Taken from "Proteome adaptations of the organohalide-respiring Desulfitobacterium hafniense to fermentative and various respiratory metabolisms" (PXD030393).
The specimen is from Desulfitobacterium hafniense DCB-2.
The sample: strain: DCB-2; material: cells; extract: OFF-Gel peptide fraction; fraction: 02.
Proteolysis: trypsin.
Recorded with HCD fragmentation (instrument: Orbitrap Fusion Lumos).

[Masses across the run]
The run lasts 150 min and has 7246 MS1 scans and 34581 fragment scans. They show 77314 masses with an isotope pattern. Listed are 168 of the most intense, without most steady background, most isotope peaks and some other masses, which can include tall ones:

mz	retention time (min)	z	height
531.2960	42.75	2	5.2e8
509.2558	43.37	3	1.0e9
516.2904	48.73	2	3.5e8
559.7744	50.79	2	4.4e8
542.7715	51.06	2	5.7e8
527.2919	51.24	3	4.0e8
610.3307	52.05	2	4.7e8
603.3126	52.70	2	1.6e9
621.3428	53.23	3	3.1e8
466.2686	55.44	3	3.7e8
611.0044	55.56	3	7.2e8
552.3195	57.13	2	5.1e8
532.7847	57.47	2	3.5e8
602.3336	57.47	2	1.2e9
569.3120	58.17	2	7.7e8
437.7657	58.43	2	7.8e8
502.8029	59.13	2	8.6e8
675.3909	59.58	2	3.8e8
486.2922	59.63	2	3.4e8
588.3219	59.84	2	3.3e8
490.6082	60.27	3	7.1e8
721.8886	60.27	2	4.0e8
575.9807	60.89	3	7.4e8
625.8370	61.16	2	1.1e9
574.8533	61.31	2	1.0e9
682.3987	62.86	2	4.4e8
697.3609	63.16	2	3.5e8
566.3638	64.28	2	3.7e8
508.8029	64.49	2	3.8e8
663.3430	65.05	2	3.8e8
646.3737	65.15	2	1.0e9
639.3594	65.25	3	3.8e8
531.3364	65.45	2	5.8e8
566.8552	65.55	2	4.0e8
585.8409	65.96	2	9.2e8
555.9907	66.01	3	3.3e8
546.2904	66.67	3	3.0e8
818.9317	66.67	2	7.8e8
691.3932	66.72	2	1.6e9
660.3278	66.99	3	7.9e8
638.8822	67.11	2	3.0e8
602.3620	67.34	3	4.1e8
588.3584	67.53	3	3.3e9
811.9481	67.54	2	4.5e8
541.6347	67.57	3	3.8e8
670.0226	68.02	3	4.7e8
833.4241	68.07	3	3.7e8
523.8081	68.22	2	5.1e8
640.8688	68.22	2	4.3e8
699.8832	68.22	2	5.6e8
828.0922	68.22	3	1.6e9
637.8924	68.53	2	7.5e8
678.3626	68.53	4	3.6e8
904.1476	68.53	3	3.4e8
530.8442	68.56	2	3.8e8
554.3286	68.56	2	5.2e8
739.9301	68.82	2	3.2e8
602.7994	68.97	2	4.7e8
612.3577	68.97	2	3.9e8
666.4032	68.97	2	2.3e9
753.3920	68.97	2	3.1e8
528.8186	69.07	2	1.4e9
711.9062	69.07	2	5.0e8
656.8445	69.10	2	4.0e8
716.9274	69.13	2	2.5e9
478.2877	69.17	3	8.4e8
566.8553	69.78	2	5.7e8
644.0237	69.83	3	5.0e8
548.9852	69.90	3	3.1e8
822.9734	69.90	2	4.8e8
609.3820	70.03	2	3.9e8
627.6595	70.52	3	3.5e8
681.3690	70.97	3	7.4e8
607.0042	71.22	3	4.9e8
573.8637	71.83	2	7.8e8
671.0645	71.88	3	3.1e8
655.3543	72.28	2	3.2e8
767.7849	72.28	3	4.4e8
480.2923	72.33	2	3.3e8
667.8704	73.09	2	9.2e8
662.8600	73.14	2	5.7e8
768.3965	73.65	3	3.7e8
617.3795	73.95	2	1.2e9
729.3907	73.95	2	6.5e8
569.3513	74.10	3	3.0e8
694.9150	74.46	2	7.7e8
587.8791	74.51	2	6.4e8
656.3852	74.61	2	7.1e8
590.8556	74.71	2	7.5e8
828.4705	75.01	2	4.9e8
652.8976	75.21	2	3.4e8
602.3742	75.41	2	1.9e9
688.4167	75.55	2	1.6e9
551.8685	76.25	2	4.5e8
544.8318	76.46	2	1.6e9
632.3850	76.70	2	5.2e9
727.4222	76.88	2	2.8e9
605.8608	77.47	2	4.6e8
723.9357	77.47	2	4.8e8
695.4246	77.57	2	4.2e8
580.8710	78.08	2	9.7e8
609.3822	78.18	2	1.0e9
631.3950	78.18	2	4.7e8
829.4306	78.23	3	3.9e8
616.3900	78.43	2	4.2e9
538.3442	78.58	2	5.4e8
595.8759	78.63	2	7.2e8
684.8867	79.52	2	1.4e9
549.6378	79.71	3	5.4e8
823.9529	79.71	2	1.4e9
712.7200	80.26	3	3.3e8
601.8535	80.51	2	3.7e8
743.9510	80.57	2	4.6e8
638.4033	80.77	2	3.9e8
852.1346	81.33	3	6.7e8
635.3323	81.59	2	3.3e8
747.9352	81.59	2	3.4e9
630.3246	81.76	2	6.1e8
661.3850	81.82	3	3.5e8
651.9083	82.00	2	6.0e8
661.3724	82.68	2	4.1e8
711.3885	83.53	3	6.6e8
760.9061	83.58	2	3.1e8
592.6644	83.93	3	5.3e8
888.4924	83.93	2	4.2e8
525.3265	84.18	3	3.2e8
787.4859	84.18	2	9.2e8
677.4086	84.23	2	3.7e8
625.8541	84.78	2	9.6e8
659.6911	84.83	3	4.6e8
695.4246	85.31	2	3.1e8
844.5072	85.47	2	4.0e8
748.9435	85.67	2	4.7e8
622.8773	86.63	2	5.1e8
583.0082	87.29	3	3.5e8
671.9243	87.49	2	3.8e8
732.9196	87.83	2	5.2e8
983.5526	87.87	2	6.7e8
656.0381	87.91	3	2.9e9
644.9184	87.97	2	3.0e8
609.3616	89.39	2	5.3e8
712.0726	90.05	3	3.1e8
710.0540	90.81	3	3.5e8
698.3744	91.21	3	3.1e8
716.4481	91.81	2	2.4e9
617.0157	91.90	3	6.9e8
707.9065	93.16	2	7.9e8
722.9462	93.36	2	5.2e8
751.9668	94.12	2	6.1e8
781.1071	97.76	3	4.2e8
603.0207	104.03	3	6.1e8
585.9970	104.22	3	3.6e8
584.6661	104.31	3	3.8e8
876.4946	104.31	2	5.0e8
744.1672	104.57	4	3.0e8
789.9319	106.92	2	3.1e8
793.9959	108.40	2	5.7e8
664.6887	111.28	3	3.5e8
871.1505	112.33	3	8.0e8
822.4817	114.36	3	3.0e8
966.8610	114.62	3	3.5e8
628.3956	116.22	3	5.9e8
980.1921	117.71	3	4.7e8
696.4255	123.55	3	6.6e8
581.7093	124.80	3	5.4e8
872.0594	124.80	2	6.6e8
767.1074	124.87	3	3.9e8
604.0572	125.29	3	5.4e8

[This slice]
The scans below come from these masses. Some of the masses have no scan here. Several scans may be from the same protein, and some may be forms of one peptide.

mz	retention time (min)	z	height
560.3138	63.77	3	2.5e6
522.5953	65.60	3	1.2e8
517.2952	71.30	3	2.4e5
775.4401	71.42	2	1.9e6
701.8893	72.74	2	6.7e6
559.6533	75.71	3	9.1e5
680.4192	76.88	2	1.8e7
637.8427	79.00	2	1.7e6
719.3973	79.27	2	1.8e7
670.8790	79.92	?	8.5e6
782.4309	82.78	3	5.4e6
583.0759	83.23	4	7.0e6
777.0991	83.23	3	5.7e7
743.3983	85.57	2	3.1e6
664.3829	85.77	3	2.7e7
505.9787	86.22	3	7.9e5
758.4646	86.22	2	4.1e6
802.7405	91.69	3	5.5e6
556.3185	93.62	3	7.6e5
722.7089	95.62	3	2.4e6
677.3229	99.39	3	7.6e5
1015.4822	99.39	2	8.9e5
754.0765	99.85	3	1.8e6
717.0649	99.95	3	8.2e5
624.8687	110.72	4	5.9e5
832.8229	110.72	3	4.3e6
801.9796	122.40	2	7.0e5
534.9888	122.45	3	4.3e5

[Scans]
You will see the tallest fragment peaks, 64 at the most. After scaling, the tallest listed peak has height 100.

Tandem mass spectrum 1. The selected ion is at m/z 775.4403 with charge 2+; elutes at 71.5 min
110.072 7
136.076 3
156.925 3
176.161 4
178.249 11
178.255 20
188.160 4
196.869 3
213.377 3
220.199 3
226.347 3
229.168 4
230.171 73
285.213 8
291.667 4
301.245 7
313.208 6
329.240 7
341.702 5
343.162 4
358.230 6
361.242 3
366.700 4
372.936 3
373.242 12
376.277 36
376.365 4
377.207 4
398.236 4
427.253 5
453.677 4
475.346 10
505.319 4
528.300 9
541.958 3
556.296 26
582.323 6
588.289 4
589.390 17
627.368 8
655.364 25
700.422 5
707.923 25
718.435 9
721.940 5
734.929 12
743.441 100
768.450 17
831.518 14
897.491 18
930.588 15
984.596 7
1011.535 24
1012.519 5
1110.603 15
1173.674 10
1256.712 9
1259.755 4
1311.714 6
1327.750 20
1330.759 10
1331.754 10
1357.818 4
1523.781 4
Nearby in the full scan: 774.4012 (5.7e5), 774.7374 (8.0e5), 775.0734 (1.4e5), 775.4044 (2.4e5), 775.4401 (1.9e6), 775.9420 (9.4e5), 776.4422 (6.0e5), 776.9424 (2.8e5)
Match: [TMT6plex]-M[Oxidation]NEVIENVK[TMT6plex]
How sure: 98%
Source protein: Arsenite methyltransferase (Dhaf_3113, B8G075)
Peak identities: 376.277 [y_1], 475.346 [y_2], 589.390 [y_3], 718.435 [y_4], 831.518 [y_5], 930.588 [y_6], 1173.674 [y_8], 377.207 [b_1], 700.422 [y_4-H2O], 427.253 [b_2-CH4SO], 556.296 [b_3-CH4SO], 655.364 [b_4-CH4SO], 768.450 [b_5-CH4SO], 897.491 [b_6-CH4SO], 1011.535 [b_7-CH4SO], 1110.603 [b_8-CH4SO], 743.441 [precursor-CH4SO²⁺], 230.171 [whole tag]

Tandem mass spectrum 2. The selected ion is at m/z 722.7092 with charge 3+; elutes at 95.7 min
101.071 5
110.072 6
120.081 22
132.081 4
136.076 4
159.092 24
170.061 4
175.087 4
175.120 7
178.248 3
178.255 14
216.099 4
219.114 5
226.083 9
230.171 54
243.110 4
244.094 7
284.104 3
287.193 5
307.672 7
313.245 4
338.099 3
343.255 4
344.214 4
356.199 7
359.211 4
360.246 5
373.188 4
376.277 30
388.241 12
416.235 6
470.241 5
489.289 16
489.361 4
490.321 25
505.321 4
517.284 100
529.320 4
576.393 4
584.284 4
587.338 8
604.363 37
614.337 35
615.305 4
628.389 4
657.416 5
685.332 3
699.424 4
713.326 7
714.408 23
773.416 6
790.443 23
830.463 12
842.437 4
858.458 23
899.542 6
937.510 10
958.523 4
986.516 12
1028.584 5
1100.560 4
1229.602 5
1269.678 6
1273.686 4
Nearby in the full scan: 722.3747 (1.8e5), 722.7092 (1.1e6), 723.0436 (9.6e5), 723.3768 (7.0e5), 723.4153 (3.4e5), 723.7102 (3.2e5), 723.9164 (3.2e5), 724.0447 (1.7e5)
Match: [TMT6plex]-GTEPPFQNEFWNNK[TMT6plex]
How sure: 99%
Source protein: Multifunctional fusion protein (msrA, B8FW60)
Peak identities: 376.277 [y_1], 490.321 [y_2], 604.363 [y_3], 790.443 [y_4], 937.510 [y_5], 287.193 [b_1], 388.241 [b_2], 517.284 [b_3], 614.337 [b_4], 858.458 [b_6], 986.516 [b_7], 1100.560 [b_8], 1229.602 [b_9], 587.338 [y_3-NH3], 773.416 [y_4-NH3], 360.246 [a_2], 489.289 [a_3], 830.463 [a_6], 958.523 [a_7], 216.099 [internal NE-CO], 226.083 [internal NE-H2O], 243.110 [internal QN], 244.094 [internal NE], 373.188 [internal PFQ], 470.241 [internal PPFQ], 584.284 [internal PPFQN], 713.326 [internal PPFQNE], 101.071 [imm Q], 120.081 [imm F], 159.092 [imm W], 230.171 [whole tag]

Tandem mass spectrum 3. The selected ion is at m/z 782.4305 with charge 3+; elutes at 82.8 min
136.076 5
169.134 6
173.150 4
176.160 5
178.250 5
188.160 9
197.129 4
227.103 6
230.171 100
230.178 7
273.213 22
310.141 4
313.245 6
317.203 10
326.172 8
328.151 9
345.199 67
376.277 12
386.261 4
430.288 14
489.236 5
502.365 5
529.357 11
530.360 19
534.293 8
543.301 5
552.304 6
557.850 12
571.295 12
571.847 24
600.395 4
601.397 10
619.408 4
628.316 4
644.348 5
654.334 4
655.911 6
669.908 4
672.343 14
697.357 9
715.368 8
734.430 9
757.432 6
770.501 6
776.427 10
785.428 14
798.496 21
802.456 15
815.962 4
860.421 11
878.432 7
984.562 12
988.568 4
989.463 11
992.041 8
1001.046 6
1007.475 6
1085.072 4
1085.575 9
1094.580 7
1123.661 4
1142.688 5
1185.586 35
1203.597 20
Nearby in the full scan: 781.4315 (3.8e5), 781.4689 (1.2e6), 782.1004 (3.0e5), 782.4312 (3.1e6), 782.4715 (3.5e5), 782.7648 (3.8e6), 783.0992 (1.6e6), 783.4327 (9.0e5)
Match: no peptide assigned

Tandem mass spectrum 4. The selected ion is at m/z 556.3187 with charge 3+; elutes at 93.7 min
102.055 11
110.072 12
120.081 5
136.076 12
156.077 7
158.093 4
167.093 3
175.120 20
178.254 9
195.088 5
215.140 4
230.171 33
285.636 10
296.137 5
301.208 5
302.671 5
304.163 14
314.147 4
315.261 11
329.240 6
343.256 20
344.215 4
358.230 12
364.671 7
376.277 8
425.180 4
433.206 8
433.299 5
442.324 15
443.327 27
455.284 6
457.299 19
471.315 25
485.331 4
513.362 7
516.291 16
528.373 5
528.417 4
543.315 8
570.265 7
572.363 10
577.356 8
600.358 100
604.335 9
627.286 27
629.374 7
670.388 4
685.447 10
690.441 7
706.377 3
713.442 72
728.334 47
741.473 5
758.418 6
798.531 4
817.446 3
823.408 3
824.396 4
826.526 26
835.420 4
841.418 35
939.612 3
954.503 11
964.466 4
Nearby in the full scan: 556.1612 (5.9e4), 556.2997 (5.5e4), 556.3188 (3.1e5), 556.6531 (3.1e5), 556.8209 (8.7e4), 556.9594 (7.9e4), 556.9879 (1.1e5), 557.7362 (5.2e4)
Match: [TMT6plex]-AGLELLLTGHEER
How sure: 99%
Source protein: Single-stranded-DNA-specific exonuclease RecJ (Dhaf_3611, B8FQU1)
Peak identities: 175.120 [y_1], 304.163 [y_2], 433.206 [y_3], 570.265 [y_4], 285.636 [y_4²⁺], 627.286 [y_5], 314.147 [y_5²⁺], 728.334 [y_6], 364.671 [y_6²⁺], 841.418 [y_7], 954.503 [y_8], 301.208 [b_1], 358.230 [b_2], 471.315 [b_3], 600.358 [b_4], 713.442 [b_5], 826.526 [b_6], 939.612 [b_7], 158.093 [y_1-NH3], 823.408 [y_7-H2O], 824.396 [y_7-NH3], 572.363 [a_4], 685.447 [a_5], 798.531 [a_6], 167.093 [internal GH-CO], 195.088 [internal GH], 215.140 [internal LT], 296.137 [internal TGH], 425.180 [internal TGHE], 102.055 [imm E], 110.072 [imm H], 230.171 [whole tag]

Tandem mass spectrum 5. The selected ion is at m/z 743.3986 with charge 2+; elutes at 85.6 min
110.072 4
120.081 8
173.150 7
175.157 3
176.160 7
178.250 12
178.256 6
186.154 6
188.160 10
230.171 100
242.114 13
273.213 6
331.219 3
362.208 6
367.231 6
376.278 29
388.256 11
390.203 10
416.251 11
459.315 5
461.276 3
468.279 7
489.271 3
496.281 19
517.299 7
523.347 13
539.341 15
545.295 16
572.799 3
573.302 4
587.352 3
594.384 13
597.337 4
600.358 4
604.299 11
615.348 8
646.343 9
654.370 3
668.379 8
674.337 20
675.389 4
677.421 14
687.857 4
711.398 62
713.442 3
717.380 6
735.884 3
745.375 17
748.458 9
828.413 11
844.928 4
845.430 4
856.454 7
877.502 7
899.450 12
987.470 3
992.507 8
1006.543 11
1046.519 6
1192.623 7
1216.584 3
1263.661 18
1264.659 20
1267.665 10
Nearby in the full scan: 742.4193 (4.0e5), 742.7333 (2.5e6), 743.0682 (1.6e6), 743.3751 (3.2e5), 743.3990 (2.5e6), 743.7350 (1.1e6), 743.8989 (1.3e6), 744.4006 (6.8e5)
Match: [TMT6plex]-WEEAM[Oxidation]AFK[TMT6plex]
How sure: 95%
Source protein: Single-stranded-DNA-specific exonuclease RecJ (Dhaf_3611, B8FQU1)
Peak identities: 376.278 [y_1], 523.347 [y_2], 594.384 [y_3], 416.251 [b_1], 545.295 [b_2], 674.337 [b_3], 745.375 [b_4], 677.421 [y_4-CH4SO], 748.458 [y_5-CH4SO], 877.502 [y_6-CH4SO], 1006.543 [y_7-CH4SO], 828.413 [b_5-CH4SO], 899.450 [b_6-CH4SO], 1046.519 [b_7-CH4SO], 388.256 [a_1], 517.299 [a_2], 646.343 [a_3], 717.380 [a_4], 711.398 [precursor-CH4SO²⁺], 120.081 [imm F], 230.171 [whole tag]

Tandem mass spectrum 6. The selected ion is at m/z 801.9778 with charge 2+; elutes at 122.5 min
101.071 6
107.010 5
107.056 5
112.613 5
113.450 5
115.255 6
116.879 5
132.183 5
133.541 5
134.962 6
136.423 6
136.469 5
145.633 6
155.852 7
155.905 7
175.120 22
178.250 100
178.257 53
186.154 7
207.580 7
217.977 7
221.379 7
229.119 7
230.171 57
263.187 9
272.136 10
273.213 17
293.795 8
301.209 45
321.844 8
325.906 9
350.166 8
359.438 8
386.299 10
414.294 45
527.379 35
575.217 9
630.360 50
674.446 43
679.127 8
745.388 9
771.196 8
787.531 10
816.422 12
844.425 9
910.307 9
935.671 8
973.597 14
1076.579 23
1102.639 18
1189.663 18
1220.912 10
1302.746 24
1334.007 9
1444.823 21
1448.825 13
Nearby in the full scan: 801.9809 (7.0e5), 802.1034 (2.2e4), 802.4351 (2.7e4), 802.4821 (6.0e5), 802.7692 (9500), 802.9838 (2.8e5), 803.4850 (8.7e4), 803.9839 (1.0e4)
Match: [TMT6plex]-ALIFIADEVINR
How sure: 99%
Source protein: Arsenite methyltransferase (Dhaf_3113, B8G075)
Peak identities: 175.120 [y_1], 630.360 [y_5], 745.388 [y_6], 816.422 [y_7], 1076.579 [y_9], 1189.663 [y_10], 1302.746 [y_11], 301.209 [b_1], 414.294 [b_2], 527.379 [b_3], 674.446 [b_4], 787.531 [b_5], 973.597 [b_7], 1102.639 [b_8], 272.136 [y_2-NH3], 273.213 [a_1], 386.299 [a_2], 229.119 [internal EV], 230.171 [whole tag]

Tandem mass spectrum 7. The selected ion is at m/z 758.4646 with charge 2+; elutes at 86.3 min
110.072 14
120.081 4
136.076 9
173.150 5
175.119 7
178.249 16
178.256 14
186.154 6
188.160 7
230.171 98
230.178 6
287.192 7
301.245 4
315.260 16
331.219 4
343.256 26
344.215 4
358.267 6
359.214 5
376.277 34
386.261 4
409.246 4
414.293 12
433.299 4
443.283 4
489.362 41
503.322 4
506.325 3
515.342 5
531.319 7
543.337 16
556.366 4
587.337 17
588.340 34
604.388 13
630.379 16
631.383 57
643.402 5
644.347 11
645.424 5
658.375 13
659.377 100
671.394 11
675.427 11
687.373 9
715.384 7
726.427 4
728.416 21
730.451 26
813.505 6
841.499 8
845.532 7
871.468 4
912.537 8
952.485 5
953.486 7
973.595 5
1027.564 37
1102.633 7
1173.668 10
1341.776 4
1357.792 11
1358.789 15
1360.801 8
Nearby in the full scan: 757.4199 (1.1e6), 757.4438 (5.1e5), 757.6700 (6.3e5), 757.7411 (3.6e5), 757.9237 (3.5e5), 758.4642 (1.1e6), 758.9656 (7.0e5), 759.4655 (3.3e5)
Match: [TMT6plex]-LAEQGIADIK[TMT6plex]
How sure: 99%
Source protein: Transcriptional regulator, TetR family (Dhaf_1380, B8G2B8)
Peak identities: 376.277 [y_1], 489.362 [y_2], 604.388 [y_3], 675.427 [y_4], 845.532 [y_6], 973.595 [y_7], 1102.633 [y_8], 1173.668 [y_9], 587.337 [y_9²⁺], 343.256 [b_1], 414.293 [b_2], 543.337 [b_3], 671.394 [b_4], 728.416 [b_5], 841.499 [b_6], 912.537 [b_7], 1027.564 [b_8], 358.267 [y_1-H2O], 315.260 [a_1], 515.342 [a_3], 643.402 [a_4], 813.505 [a_6], 230.171 [whole tag]

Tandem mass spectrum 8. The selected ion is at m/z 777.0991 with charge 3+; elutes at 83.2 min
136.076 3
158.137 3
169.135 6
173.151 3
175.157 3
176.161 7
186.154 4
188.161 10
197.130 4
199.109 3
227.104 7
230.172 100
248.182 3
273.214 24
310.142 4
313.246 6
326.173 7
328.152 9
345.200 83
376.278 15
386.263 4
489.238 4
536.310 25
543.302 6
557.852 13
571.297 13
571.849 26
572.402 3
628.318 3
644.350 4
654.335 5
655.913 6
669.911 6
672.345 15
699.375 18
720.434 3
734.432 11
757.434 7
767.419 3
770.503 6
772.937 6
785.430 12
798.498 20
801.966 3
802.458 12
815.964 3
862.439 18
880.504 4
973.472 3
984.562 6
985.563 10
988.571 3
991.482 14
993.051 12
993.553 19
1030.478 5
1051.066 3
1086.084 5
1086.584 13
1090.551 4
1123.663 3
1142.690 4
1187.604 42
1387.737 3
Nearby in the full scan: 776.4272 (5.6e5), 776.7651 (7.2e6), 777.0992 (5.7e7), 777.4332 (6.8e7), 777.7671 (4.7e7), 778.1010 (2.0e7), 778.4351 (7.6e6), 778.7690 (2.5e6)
Match: [TMT6plex]-DPETLK[TMT6plex]PVEYYC[Carbamidomethyl]K[TMT6plex]
How sure: 99%
Source protein: Uracil phosphoribosyltransferase (upp, B8FZ68)
Peak identities: 376.278 [y_1], 536.310 [y_2], 699.375 [y_3], 862.439 [y_4], 991.482 [y_5], 1090.551 [y_6], 1187.604 [y_7], 772.937 [y_8²⁺], 993.051 [y_12²⁺], 345.200 [b_1], 571.297 [b_3], 672.345 [b_4], 785.430 [b_5], 1142.690 [b_6], 571.849 [b_6²⁺], 669.911 [b_8²⁺], 734.432 [b_9²⁺], 815.964 [b_10²⁺], 973.472 [y_5-H2O], 654.335 [b_4-H2O], 767.419 [b_5-H2O], 543.302 [a_3], 644.350 [a_4], 757.434 [a_5], 169.135 [internal PV-CO], 197.130 [internal PV], 199.109 [internal PE-CO], 227.104 [internal PE], 310.142 [internal PET-H2O], 326.173 [internal PVE], 328.152 [internal PET], 489.238 [internal PVEY], 572.402 [internal TLK[TMT6plex]], 798.498 [internal PETLK[TMT6plex]], 136.076 [imm Y], 230.172 [whole tag], 993.553 [y_12²⁺+i]

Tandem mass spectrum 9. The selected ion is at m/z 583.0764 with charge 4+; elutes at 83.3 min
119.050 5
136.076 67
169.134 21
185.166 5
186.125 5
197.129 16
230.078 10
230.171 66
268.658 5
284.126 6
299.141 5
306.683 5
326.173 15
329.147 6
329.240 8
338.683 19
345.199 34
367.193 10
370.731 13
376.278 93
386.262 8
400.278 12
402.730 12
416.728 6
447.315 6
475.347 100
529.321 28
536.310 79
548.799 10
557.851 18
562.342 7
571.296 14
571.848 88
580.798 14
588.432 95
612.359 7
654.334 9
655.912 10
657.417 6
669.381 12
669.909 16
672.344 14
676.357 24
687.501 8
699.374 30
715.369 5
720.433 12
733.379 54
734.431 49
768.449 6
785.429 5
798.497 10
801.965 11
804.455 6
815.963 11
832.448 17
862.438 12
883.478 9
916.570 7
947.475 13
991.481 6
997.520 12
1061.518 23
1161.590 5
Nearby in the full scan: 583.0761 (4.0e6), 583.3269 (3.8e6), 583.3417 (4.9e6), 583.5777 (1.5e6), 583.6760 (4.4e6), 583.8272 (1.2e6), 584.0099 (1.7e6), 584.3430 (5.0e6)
Same neutral mass as scan 8, at another charge and at about the same time. The peaks in common include that scan's b_8²⁺, b_9²⁺, b_10²⁺, y_1, y_2, y_3, y_4 and y_5.
Match: [TMT6plex]-DPETLK[TMT6plex]PVEYYC[Carbamidomethyl]K[TMT6plex]
How sure: 99%
Source protein: Uracil phosphoribosyltransferase (upp, B8FZ68)
Peak identities: 376.278 [y_1], 536.310 [y_2], 268.658 [y_2²⁺], 699.374 [y_3], 862.438 [y_4], 991.481 [y_5], 345.199 [b_1], 571.296 [b_3], 672.344 [b_4], 785.429 [b_5], 571.848 [b_6²⁺], 669.909 [b_8²⁺], 734.431 [b_9²⁺], 815.963 [b_10²⁺], 654.334 [b_4-H2O], 169.134 [internal PV-CO], 197.129 [internal PV], 326.173 [internal PVE], 798.497 [internal PETLK[TMT6plex]], 136.076 [imm Y], 230.171 [whole tag]

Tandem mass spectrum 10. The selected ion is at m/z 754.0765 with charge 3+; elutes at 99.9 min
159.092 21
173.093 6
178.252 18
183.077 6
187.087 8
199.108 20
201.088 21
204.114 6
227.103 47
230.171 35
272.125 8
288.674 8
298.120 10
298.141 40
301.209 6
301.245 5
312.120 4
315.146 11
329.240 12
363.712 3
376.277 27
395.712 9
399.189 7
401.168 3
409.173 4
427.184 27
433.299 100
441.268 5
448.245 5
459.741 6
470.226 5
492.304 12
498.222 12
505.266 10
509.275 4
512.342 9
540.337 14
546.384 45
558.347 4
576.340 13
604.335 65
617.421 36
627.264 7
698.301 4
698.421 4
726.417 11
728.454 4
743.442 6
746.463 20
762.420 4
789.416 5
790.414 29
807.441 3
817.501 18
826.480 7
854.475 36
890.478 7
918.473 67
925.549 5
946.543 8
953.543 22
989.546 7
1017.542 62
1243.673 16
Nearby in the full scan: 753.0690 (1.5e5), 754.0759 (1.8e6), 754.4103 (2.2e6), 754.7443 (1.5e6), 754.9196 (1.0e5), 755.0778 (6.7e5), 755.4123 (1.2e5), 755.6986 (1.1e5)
Match: [TMT6plex]-AM[Oxidation]GVWQVPEAEAEAIGK[TMT6plex]
How sure: 99%
Source protein: siroheme decarboxylase (Dhaf_3349, B8G2L7)
Peak identities: 376.277 [y_1], 433.299 [y_2], 546.384 [y_3], 617.421 [y_4], 746.463 [y_5], 817.501 [y_6], 946.543 [y_7], 1243.673 [y_10], 301.209 [b_1], 448.245 [b_2], 505.266 [b_3], 604.335 [b_4], 790.414 [b_5], 918.473 [b_6], 1017.542 [b_7], 728.454 [y_5-H2O], 441.268 [b_3-CH4SO], 540.337 [b_4-CH4SO], 726.417 [b_5-CH4SO], 854.475 [b_6-CH4SO], 953.543 [b_7-CH4SO], 576.340 [a_4], 762.420 [a_5], 890.478 [a_6], 989.546 [a_7], 173.093 [internal EA-CO], 183.077 [internal EA-H2O], 199.108 [internal PE-CO], 201.088 [internal EA], 227.103 [internal PE], 272.125 [internal AEA], 298.141 [internal PEA], 315.146 [internal WQ], 401.168 [internal EAEA], 427.184 [internal PEAE], 498.222 [internal PEAEA], 627.264 [internal PEAEAE], 159.092 [imm W], 230.171 [whole tag]

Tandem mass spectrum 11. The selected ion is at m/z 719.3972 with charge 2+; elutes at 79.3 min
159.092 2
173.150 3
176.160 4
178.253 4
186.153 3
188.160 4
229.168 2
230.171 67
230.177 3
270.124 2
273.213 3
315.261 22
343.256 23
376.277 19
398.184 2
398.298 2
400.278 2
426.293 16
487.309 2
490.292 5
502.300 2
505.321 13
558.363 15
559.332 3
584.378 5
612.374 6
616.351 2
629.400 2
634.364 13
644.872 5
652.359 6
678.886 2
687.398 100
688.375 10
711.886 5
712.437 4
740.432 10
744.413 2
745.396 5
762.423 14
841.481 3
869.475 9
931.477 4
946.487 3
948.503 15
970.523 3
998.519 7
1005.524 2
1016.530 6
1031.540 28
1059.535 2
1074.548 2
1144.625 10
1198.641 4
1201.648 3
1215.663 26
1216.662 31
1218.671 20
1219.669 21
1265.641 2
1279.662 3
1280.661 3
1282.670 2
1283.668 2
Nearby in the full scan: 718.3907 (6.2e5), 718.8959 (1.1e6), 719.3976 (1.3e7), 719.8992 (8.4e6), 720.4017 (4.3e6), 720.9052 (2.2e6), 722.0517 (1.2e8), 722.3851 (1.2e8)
Match: [TMT6plex]-LM[Oxidation]WQEEK[TMT6plex]
How sure: 99%
Source protein: siroheme decarboxylase (Dhaf_3349, B8G2L7)
Peak identities: 376.277 [y_1], 505.321 [y_2], 634.364 [y_3], 762.423 [y_4], 948.503 [y_5], 343.256 [b_1], 490.292 [b_2], 487.309 [y_2-H2O], 616.351 [y_3-H2O], 744.413 [y_4-H2O], 745.396 [y_4-NH3], 931.477 [y_5-NH3], 1031.540 [y_6-CH4SO], 426.293 [b_2-CH4SO], 612.374 [b_3-CH4SO], 740.432 [b_4-CH4SO], 869.475 [b_5-CH4SO], 998.519 [b_6-CH4SO], 315.261 [a_1], 687.398 [precursor-CH4SO²⁺], 159.092 [imm W], 230.171 [whole tag]

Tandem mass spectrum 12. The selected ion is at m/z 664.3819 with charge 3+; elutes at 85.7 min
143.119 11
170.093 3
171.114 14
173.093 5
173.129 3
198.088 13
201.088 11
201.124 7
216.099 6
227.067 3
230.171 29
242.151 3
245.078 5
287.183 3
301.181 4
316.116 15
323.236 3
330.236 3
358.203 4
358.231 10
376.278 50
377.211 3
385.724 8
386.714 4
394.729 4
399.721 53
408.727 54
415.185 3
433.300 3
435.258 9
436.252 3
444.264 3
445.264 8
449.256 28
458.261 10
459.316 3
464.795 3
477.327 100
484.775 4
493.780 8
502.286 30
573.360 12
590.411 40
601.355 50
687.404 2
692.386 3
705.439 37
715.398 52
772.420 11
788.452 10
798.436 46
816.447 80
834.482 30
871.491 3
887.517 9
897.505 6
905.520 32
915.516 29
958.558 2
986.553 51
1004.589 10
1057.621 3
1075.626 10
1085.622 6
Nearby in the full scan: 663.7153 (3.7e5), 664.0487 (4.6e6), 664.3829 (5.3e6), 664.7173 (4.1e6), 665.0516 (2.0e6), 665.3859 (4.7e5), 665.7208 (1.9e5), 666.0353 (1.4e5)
Match: [TMT6plex]-QSGVNTVAVAEDITK[TMT6plex] selected as M+1
How sure: 90%
Source protein: Acriflavin resistance protein (Dhaf_4520, B8FWM3)
Peak identities: 376.278 [y_1], 477.327 [y_2], 590.411 [y_3], 705.439 [y_4], 834.482 [y_5], 905.520 [y_6], 1004.589 [y_7], 1075.626 [y_8], 358.231 [b_1], 445.264 [b_2], 502.286 [b_3], 601.355 [b_4], 715.398 [b_5], 816.447 [b_6], 915.516 [b_7], 986.553 [b_8], 1085.622 [b_9], 459.316 [y_2-H2O], 887.517 [y_6-H2O], 1057.621 [y_8-H2O], 798.436 [b_6-H2O], 897.505 [b_7-H2O], 330.236 [a_1], 573.360 [a_4], 687.404 [a_5], 788.452 [a_6], 958.558 [a_8], 143.119 [internal VA-CO], 171.114 [internal VA], 173.093 [internal AE-CO], 173.129 [internal TV-CO], 198.088 [internal NT-H2O], 201.088 [internal AE], 201.124 [internal TV], 216.099 [internal NT], 227.067 [internal ED-H2O], 242.151 [internal AVA], 245.078 [internal ED], 316.116 [internal AED], 415.185 [internal VAED], 230.171 [whole tag]

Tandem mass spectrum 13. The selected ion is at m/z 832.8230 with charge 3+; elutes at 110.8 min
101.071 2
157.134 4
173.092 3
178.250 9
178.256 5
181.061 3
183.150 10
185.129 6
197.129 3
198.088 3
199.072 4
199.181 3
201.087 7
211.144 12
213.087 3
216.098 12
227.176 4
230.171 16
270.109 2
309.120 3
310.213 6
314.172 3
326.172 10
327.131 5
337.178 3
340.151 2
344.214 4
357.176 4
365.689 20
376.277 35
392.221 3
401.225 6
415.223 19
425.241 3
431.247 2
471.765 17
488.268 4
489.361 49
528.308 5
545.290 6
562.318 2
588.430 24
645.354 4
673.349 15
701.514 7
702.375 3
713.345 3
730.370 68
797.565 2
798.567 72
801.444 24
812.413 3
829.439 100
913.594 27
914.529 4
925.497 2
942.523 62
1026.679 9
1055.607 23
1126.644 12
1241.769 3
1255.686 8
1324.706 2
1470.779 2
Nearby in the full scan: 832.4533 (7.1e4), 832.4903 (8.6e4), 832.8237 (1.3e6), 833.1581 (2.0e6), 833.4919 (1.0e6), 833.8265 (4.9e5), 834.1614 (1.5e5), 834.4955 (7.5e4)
Match: [TMT6plex]-NSGGQGVILAESQIDPLVLK[TMT6plex]
How sure: 99%
Source protein: Single-stranded-DNA-specific exonuclease RecJ (Dhaf_3611, B8FQU1)
Peak identities: 376.277 [y_1], 489.361 [y_2], 588.430 [y_3], 701.514 [y_4], 798.567 [y_5], 913.594 [y_6], 1026.679 [y_7], 1241.769 [y_9], 344.214 [b_1], 431.247 [b_2], 488.268 [b_3], 545.290 [b_4], 673.349 [b_5], 730.370 [b_6], 829.439 [b_7], 942.523 [b_8], 1055.607 [b_9], 1126.644 [b_10], 1255.686 [b_11], 1470.779 [b_13], 713.345 [b_6-NH3], 812.413 [b_7-NH3], 925.497 [b_8-NH3], 1324.706 [b_12-H2O], 645.354 [a_5], 702.375 [a_6], 801.444 [a_7], 914.529 [a_8], 157.134 [internal LA-CO], 173.092 [internal AE-CO], 183.150 [internal PL-CO], 185.129 [internal LA], 198.088 [internal SQ-H2O], 199.181 [internal IL-CO], 201.087 [internal AE], 211.144 [internal PL], 213.087 [internal DP], 216.098 [internal SQ], 227.176 [internal IL], 310.213 [internal PLV], 314.172 [internal LAE], 326.172 [internal IDP], 357.176 [internal QID], 425.241 [internal DPLV], 101.071 [imm Q], 230.171 [whole tag]

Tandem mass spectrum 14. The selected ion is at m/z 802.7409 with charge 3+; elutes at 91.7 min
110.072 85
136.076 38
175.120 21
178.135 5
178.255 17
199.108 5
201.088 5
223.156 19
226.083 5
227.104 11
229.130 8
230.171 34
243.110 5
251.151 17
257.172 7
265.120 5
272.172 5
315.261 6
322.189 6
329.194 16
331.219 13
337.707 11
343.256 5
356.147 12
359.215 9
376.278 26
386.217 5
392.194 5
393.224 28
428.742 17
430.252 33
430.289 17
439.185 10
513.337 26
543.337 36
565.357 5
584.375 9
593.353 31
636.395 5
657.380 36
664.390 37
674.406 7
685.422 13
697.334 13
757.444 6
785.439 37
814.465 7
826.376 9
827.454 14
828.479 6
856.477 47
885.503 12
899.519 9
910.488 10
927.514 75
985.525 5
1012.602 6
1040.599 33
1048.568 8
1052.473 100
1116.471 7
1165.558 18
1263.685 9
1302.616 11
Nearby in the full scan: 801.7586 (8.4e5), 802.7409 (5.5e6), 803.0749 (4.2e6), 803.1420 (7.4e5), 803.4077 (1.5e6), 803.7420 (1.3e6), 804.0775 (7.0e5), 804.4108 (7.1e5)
Match: [TMT6plex]-EALNQAALHLPEEM[Oxidation]FYER
How sure: 99%
Source protein: Single-stranded-DNA-specific exonuclease RecJ (Dhaf_3611, B8FQU1)
Peak identities: 175.120 [y_1], 1116.471 [y_8], 359.215 [b_1], 430.252 [b_2], 543.337 [b_3], 657.380 [b_4], 785.439 [b_5], 856.477 [b_6], 927.514 [b_7], 1040.599 [b_8], 697.334 [y_5-CH4SO], 826.376 [y_6-CH4SO], 1052.473 [y_8-CH4SO], 1165.558 [y_9-CH4SO], 1302.616 [y_10-CH4SO], 910.488 [b_7-NH3], 331.219 [a_1], 757.444 [a_5], 828.479 [a_6], 899.519 [a_7], 1012.602 [a_8], 199.108 [internal PE-CO], 223.156 [internal LH-CO], 227.104 [internal PE], 243.110 [internal NQ], 251.151 [internal LH], 322.189 [internal ALH], 356.147 [internal PEE], 393.224 [internal AALH], 110.072 [imm H], 136.076 [imm Y], 230.171 [whole tag]

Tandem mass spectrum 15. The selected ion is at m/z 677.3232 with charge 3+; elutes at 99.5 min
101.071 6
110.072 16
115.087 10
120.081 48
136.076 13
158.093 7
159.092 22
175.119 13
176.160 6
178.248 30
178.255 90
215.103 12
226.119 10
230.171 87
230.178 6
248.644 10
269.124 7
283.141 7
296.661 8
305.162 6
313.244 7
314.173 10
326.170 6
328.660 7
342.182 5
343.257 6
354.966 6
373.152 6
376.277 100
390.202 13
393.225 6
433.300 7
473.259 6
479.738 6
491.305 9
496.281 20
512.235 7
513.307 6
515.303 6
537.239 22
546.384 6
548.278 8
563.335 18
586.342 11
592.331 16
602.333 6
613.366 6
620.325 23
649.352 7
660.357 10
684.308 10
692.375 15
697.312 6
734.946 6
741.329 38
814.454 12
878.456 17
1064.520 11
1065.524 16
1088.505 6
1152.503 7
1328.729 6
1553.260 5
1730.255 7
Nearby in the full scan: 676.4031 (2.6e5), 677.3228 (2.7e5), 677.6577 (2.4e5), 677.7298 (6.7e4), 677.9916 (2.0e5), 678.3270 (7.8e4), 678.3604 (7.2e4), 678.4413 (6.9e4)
Match: [TMT6plex]-C[Carbamidomethyl]M[Oxidation]FGPQGEWEGIAFR
How sure: 99%
Source protein: Single-stranded-DNA-specific exonuclease RecJ (Dhaf_3611, B8FQU1)
Peak identities: 175.119 [y_1], 393.225 [y_3], 563.335 [y_5], 692.375 [y_6], 878.456 [y_7], 1064.520 [y_9], 390.202 [b_1], 537.239 [b_2], 684.308 [b_3], 741.329 [b_4], 1152.503 [b_8], 158.093 [y_1-NH3], 305.162 [y_2-NH3], 1088.505 [b_8-CH4SO], 283.141 [internal GPQ], 373.152 [internal GEW], 101.071 [imm Q], 120.081 [imm F], 159.092 [imm W], 230.171 [whole tag]

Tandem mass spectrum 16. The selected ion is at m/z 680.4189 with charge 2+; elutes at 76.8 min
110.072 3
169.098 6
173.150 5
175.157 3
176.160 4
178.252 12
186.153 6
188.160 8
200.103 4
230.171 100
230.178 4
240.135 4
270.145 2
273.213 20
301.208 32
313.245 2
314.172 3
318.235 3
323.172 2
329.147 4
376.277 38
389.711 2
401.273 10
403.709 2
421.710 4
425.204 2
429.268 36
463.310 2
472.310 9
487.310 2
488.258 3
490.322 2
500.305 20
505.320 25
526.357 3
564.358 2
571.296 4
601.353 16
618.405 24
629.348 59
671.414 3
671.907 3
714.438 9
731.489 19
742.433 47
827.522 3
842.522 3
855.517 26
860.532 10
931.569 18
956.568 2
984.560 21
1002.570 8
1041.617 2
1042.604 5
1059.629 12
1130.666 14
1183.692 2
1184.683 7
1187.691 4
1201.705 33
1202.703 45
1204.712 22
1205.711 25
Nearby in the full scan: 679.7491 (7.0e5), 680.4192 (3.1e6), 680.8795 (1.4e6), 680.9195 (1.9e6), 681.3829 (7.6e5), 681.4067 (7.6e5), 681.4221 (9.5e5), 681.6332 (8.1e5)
Match: [TMT6plex]-AQAELLEK[TMT6plex]
How sure: 99%
Source protein: Single-stranded-DNA-specific exonuclease RecJ (Dhaf_3611, B8FQU1)
Peak identities: 376.277 [y_1], 505.320 [y_2], 618.405 [y_3], 731.489 [y_4], 860.532 [y_5], 931.569 [y_6], 1059.629 [y_7], 301.208 [b_1], 429.268 [b_2], 500.305 [b_3], 629.348 [b_4], 742.433 [b_5], 855.517 [b_6], 984.560 [b_7], 487.310 [y_2-H2O], 842.522 [y_5-H2O], 1041.617 [y_7-H2O], 1042.604 [y_7-NH3], 273.213 [a_1], 401.273 [a_2], 472.310 [a_3], 601.353 [a_4], 714.438 [a_5], 827.522 [a_6], 956.568 [a_7], 671.414 [precursor-H2O²⁺], 671.907 [precursor-NH3²⁺], 200.103 [internal QA], 314.172 [internal AEL], 329.147 [internal QAE], 230.171 [whole tag]

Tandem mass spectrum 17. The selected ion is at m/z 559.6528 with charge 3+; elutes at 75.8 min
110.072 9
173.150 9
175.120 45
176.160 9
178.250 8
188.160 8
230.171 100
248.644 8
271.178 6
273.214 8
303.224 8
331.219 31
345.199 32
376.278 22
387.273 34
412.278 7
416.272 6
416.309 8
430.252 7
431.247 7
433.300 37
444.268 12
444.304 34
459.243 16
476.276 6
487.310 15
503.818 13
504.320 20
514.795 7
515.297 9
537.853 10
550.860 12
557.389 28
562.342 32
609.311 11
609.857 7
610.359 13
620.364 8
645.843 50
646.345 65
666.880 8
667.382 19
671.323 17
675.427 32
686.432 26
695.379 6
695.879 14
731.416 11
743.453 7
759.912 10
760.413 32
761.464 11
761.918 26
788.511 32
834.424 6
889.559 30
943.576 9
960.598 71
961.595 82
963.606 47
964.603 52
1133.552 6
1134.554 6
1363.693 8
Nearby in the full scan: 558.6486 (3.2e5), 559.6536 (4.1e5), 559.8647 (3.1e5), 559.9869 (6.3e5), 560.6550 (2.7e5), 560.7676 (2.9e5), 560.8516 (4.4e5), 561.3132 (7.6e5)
Match: [TMT6plex]-DNPDK[TMT6plex]FDVIR
How sure: 99%
Source protein: Urocanate reductase (Dhaf_0574, B8FUZ4)
Peak identities: 175.120 [y_1], 387.273 [y_3], 503.818 [y_6²⁺], 609.857 [y_8²⁺], 666.880 [y_9²⁺], 345.199 [b_1], 459.243 [b_2], 671.323 [b_4], 514.795 [b_5²⁺], 645.843 [b_7²⁺], 695.379 [b_8²⁺], 271.178 [y_2-NH3], 431.247 [a_2], 230.171 [whole tag], 515.297 [b_5²⁺+i], 646.345 [b_7²⁺+i]

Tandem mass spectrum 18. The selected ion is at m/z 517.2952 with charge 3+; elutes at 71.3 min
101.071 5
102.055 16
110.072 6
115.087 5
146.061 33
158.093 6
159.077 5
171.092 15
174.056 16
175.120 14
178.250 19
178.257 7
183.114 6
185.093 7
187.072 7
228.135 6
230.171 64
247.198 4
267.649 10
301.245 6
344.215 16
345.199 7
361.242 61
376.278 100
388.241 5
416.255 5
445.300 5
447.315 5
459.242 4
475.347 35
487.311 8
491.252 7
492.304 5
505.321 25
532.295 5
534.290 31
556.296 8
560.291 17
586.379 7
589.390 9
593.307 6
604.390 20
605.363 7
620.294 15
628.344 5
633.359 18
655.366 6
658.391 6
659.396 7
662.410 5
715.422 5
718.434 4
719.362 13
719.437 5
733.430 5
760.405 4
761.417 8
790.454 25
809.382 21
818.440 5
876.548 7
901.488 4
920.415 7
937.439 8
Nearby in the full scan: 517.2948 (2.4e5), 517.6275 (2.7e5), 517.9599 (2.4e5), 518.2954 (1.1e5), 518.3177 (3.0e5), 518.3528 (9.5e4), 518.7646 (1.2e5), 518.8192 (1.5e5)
Same neutral mass as scan 1, in a different charge state and at about the same time. Shared peaks include that scan's y_1, y_2, y_3 and y_4.
Match: [TMT6plex]-M[Oxidation]NEVIENVK[TMT6plex]
How sure: 95%
Source protein: Arsenite methyltransferase (Dhaf_3113, B8G075)
Peak identities: 376.278 [y_1], 475.347 [y_2], 589.390 [y_3], 718.434 [y_4], 491.252 [b_2], 620.294 [b_3], 719.362 [b_4], 556.296 [b_3-CH4SO], 655.366 [b_4-CH4SO], 102.055 [imm E], 230.171 [whole tag]

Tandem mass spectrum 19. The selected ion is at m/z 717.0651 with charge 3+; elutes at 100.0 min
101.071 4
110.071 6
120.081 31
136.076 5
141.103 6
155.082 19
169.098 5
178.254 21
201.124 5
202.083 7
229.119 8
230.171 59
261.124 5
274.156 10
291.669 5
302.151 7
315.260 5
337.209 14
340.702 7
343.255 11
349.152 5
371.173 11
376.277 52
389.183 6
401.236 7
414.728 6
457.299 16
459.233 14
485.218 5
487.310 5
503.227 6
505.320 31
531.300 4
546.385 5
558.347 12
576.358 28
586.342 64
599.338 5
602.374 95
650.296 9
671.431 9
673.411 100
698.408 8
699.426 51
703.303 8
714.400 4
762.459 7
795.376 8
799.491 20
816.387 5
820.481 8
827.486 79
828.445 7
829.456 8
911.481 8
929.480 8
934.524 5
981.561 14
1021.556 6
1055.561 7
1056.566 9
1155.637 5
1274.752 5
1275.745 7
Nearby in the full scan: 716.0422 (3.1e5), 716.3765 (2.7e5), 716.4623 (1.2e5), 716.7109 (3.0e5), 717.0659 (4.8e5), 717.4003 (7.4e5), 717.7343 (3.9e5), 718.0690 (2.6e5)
Match: [TMT6plex]-LNELQPGFSNFPAEK[TMT6plex]
How sure: 99%
Source protein: Molybdopterin oxidoreductase (Dhaf_2348, B8FTE5)
Peak identities: 376.277 [y_1], 505.320 [y_2], 576.358 [y_3], 673.411 [y_4], 337.209 [y_4²⁺], 820.481 [y_5], 934.524 [y_6], 1021.556 [y_7], 343.255 [b_1], 457.299 [b_2], 586.342 [b_3], 699.426 [b_4], 827.486 [b_5], 981.561 [b_7], 487.310 [y_2-H2O], 315.260 [a_1], 558.347 [a_3], 671.431 [a_4], 799.491 [a_5], 141.103 [internal PA-CO], 155.082 [internal PG], 169.098 [internal PA], 202.083 [internal SN], 302.151 [internal PGF], 349.152 [internal FSN], 389.183 [internal PGFS], 503.227 [internal PGFSN], 650.296 [internal PGFSNF], 101.071 [imm Q], 120.081 [imm F], 230.171 [whole tag]

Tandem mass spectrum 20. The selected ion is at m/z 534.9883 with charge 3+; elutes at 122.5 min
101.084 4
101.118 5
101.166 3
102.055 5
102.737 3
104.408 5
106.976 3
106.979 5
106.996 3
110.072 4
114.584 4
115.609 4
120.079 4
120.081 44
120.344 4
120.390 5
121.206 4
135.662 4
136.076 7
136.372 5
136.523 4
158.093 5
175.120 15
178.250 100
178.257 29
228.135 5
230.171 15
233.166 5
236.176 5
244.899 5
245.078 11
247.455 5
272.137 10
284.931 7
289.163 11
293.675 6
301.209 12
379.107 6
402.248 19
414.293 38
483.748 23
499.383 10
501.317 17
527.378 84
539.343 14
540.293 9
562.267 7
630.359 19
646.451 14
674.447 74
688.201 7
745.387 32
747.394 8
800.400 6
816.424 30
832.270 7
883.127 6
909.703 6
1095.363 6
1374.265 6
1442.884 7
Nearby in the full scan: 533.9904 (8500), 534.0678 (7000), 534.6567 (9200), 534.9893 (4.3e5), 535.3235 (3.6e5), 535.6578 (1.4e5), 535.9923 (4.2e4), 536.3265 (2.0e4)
The same neutral mass as scan 6, in a different charge state and at about the same time. The peaks in common include that scan's b_1, b_2, b_3, b_4, y_1, y_5, y_6 and y_7.
Match: [TMT6plex]-ALIFIADEVINR
How sure: 99%
Source protein: Arsenite methyltransferase (Dhaf_3113, B8G075)
Peak identities: 175.120 [y_1], 289.163 [y_2], 402.248 [y_3], 501.317 [y_4], 630.359 [y_5], 745.387 [y_6], 816.424 [y_7], 301.209 [b_1], 414.293 [b_2], 527.378 [b_3], 674.447 [b_4], 158.093 [y_1-NH3], 272.137 [y_2-NH3], 499.383 [a_3], 646.451 [a_4], 228.135 [internal IN], 245.078 [internal DE], 102.055 [imm E], 120.081 [imm F], 230.171 [whole tag]

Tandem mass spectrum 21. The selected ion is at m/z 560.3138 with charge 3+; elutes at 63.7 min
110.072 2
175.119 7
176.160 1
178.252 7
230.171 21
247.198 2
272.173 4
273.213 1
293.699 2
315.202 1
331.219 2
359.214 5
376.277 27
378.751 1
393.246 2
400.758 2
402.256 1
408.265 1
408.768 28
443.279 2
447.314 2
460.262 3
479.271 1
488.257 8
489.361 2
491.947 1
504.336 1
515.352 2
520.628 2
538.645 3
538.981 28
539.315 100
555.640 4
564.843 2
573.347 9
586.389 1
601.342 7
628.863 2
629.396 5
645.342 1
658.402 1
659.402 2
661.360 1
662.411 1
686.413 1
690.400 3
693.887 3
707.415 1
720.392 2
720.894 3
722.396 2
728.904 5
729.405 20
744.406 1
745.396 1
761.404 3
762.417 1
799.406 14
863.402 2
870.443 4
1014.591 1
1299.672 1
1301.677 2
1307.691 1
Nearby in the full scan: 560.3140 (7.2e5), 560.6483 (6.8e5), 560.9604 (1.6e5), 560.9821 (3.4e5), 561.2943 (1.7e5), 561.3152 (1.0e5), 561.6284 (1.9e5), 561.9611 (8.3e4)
Match: [TMT6plex]-EEIM[Oxidation]DAVNK[TMT6plex]R
How sure: 99%
Source protein: Transcriptional regulator, TetR family (Dhaf_1380, B8G2B8)
Peak identities: 175.119 [y_1], 408.768 [y_5²⁺], 359.214 [b_1], 488.257 [b_2], 601.342 [b_3], 863.402 [b_5], 515.352 [y_2-NH3], 629.396 [y_3-NH3], 315.202 [y_3-NH3²⁺], 1014.591 [y_7-CH4SO], 799.406 [b_5-CH4SO], 870.443 [b_6-CH4SO], 331.219 [a_1], 460.262 [a_2], 573.347 [a_3], 538.981 [precursor-CH4SO³⁺], 230.171 [whole tag]

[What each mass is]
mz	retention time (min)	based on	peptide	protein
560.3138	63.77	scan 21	[TMT6plex]-EEIM[Oxidation]DAVNK[TMT6plex]R	Transcriptional regulator, TetR family (B8G2B8)
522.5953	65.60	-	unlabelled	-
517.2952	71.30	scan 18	[TMT6plex]-M[Oxidation]NEVIENVK[TMT6plex]	Arsenite methyltransferase (B8G075)
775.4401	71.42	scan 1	[TMT6plex]-M[Oxidation]NEVIENVK[TMT6plex]	Arsenite methyltransferase (B8G075)
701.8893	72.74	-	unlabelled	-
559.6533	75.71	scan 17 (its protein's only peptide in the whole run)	[TMT6plex]-DNPDK[TMT6plex]FDVIR	Urocanate reductase (B8FUZ4) (rests on one peptide)
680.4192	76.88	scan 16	[TMT6plex]-AQAELLEK[TMT6plex]	Single-stranded-DNA-specific exonuclease RecJ (B8FQU1)
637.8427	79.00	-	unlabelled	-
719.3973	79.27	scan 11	[TMT6plex]-LM[Oxidation]WQEEK[TMT6plex]	siroheme decarboxylase (B8G2L7)
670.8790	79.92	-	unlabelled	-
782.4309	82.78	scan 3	unlabelled	-
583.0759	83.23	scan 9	[TMT6plex]-DPETLK[TMT6plex]PVEYYC[Carbamidomethyl]K[TMT6plex]	upp
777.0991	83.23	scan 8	[TMT6plex]-DPETLK[TMT6plex]PVEYYC[Carbamidomethyl]K[TMT6plex]	upp
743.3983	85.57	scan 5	[TMT6plex]-WEEAM[Oxidation]AFK[TMT6plex]	Single-stranded-DNA-specific exonuclease RecJ (B8FQU1)
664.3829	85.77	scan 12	[TMT6plex]-QSGVNTVAVAEDITK[TMT6plex] selected as M+1	Acriflavin resistance protein (B8FWM3)
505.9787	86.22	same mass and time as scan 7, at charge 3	[TMT6plex]-LAEQGIADIK[TMT6plex]	Transcriptional regulator, TetR family (B8G2B8)
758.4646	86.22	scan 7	[TMT6plex]-LAEQGIADIK[TMT6plex]	Transcriptional regulator, TetR family (B8G2B8)
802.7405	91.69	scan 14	[TMT6plex]-EALNQAALHLPEEM[Oxidation]FYER	Single-stranded-DNA-specific exonuclease RecJ (B8FQU1)
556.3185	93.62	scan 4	[TMT6plex]-AGLELLLTGHEER	Single-stranded-DNA-specific exonuclease RecJ (B8FQU1)
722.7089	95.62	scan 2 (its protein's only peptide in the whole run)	[TMT6plex]-GTEPPFQNEFWNNK[TMT6plex]	msrA (rests on one peptide)
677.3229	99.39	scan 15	[TMT6plex]-C[Carbamidomethyl]M[Oxidation]FGPQGEWEGIAFR	Single-stranded-DNA-specific exonuclease RecJ (B8FQU1)
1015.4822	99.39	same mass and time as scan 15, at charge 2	[TMT6plex]-C[Carbamidomethyl]M[Oxidation]FGPQGEWEGIAFR	Single-stranded-DNA-specific exonuclease RecJ (B8FQU1)
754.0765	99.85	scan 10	[TMT6plex]-AM[Oxidation]GVWQVPEAEAEAIGK[TMT6plex]	siroheme decarboxylase (B8G2L7)
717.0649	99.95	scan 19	[TMT6plex]-LNELQPGFSNFPAEK[TMT6plex]	Molybdopterin oxidoreductase (B8FTE5)
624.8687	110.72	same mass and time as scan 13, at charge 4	[TMT6plex]-NSGGQGVILAESQIDPLVLK[TMT6plex]	Single-stranded-DNA-specific exonuclease RecJ (B8FQU1)
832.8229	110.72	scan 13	[TMT6plex]-NSGGQGVILAESQIDPLVLK[TMT6plex]	Single-stranded-DNA-specific exonuclease RecJ (B8FQU1)
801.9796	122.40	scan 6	[TMT6plex]-ALIFIADEVINR	Arsenite methyltransferase (B8G075)
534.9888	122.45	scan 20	[TMT6plex]-ALIFIADEVINR	Arsenite methyltransferase (B8G075)

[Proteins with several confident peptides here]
- Scans 1, 6, 18 and 20: 2 peptides of Arsenite methyltransferase (Dhaf_3113, B8G075). These scans cover residues 1-9 and 41-52 of its 350 residues.
- Scans 4, 5, 13, 14, 15 and 16: 6 peptides of Single-stranded-DNA-specific exonuclease RecJ (Dhaf_3611, B8FQU1). These scans cover residues 304-316, 410-417, 439-456, 513-527, 668-687 and 776-783 of its 801 residues.
- Scans 7 and 21: 2 peptides of Transcriptional regulator, TetR family (Dhaf_1380, B8G2B8). These scans cover residues 55-74 of its 214 residues.
- Scans 10 and 11: 2 peptides of siroheme decarboxylase (Dhaf_3349, B8G2L7). These scans cover residues 209-215 and 247-263 of its 337 residues.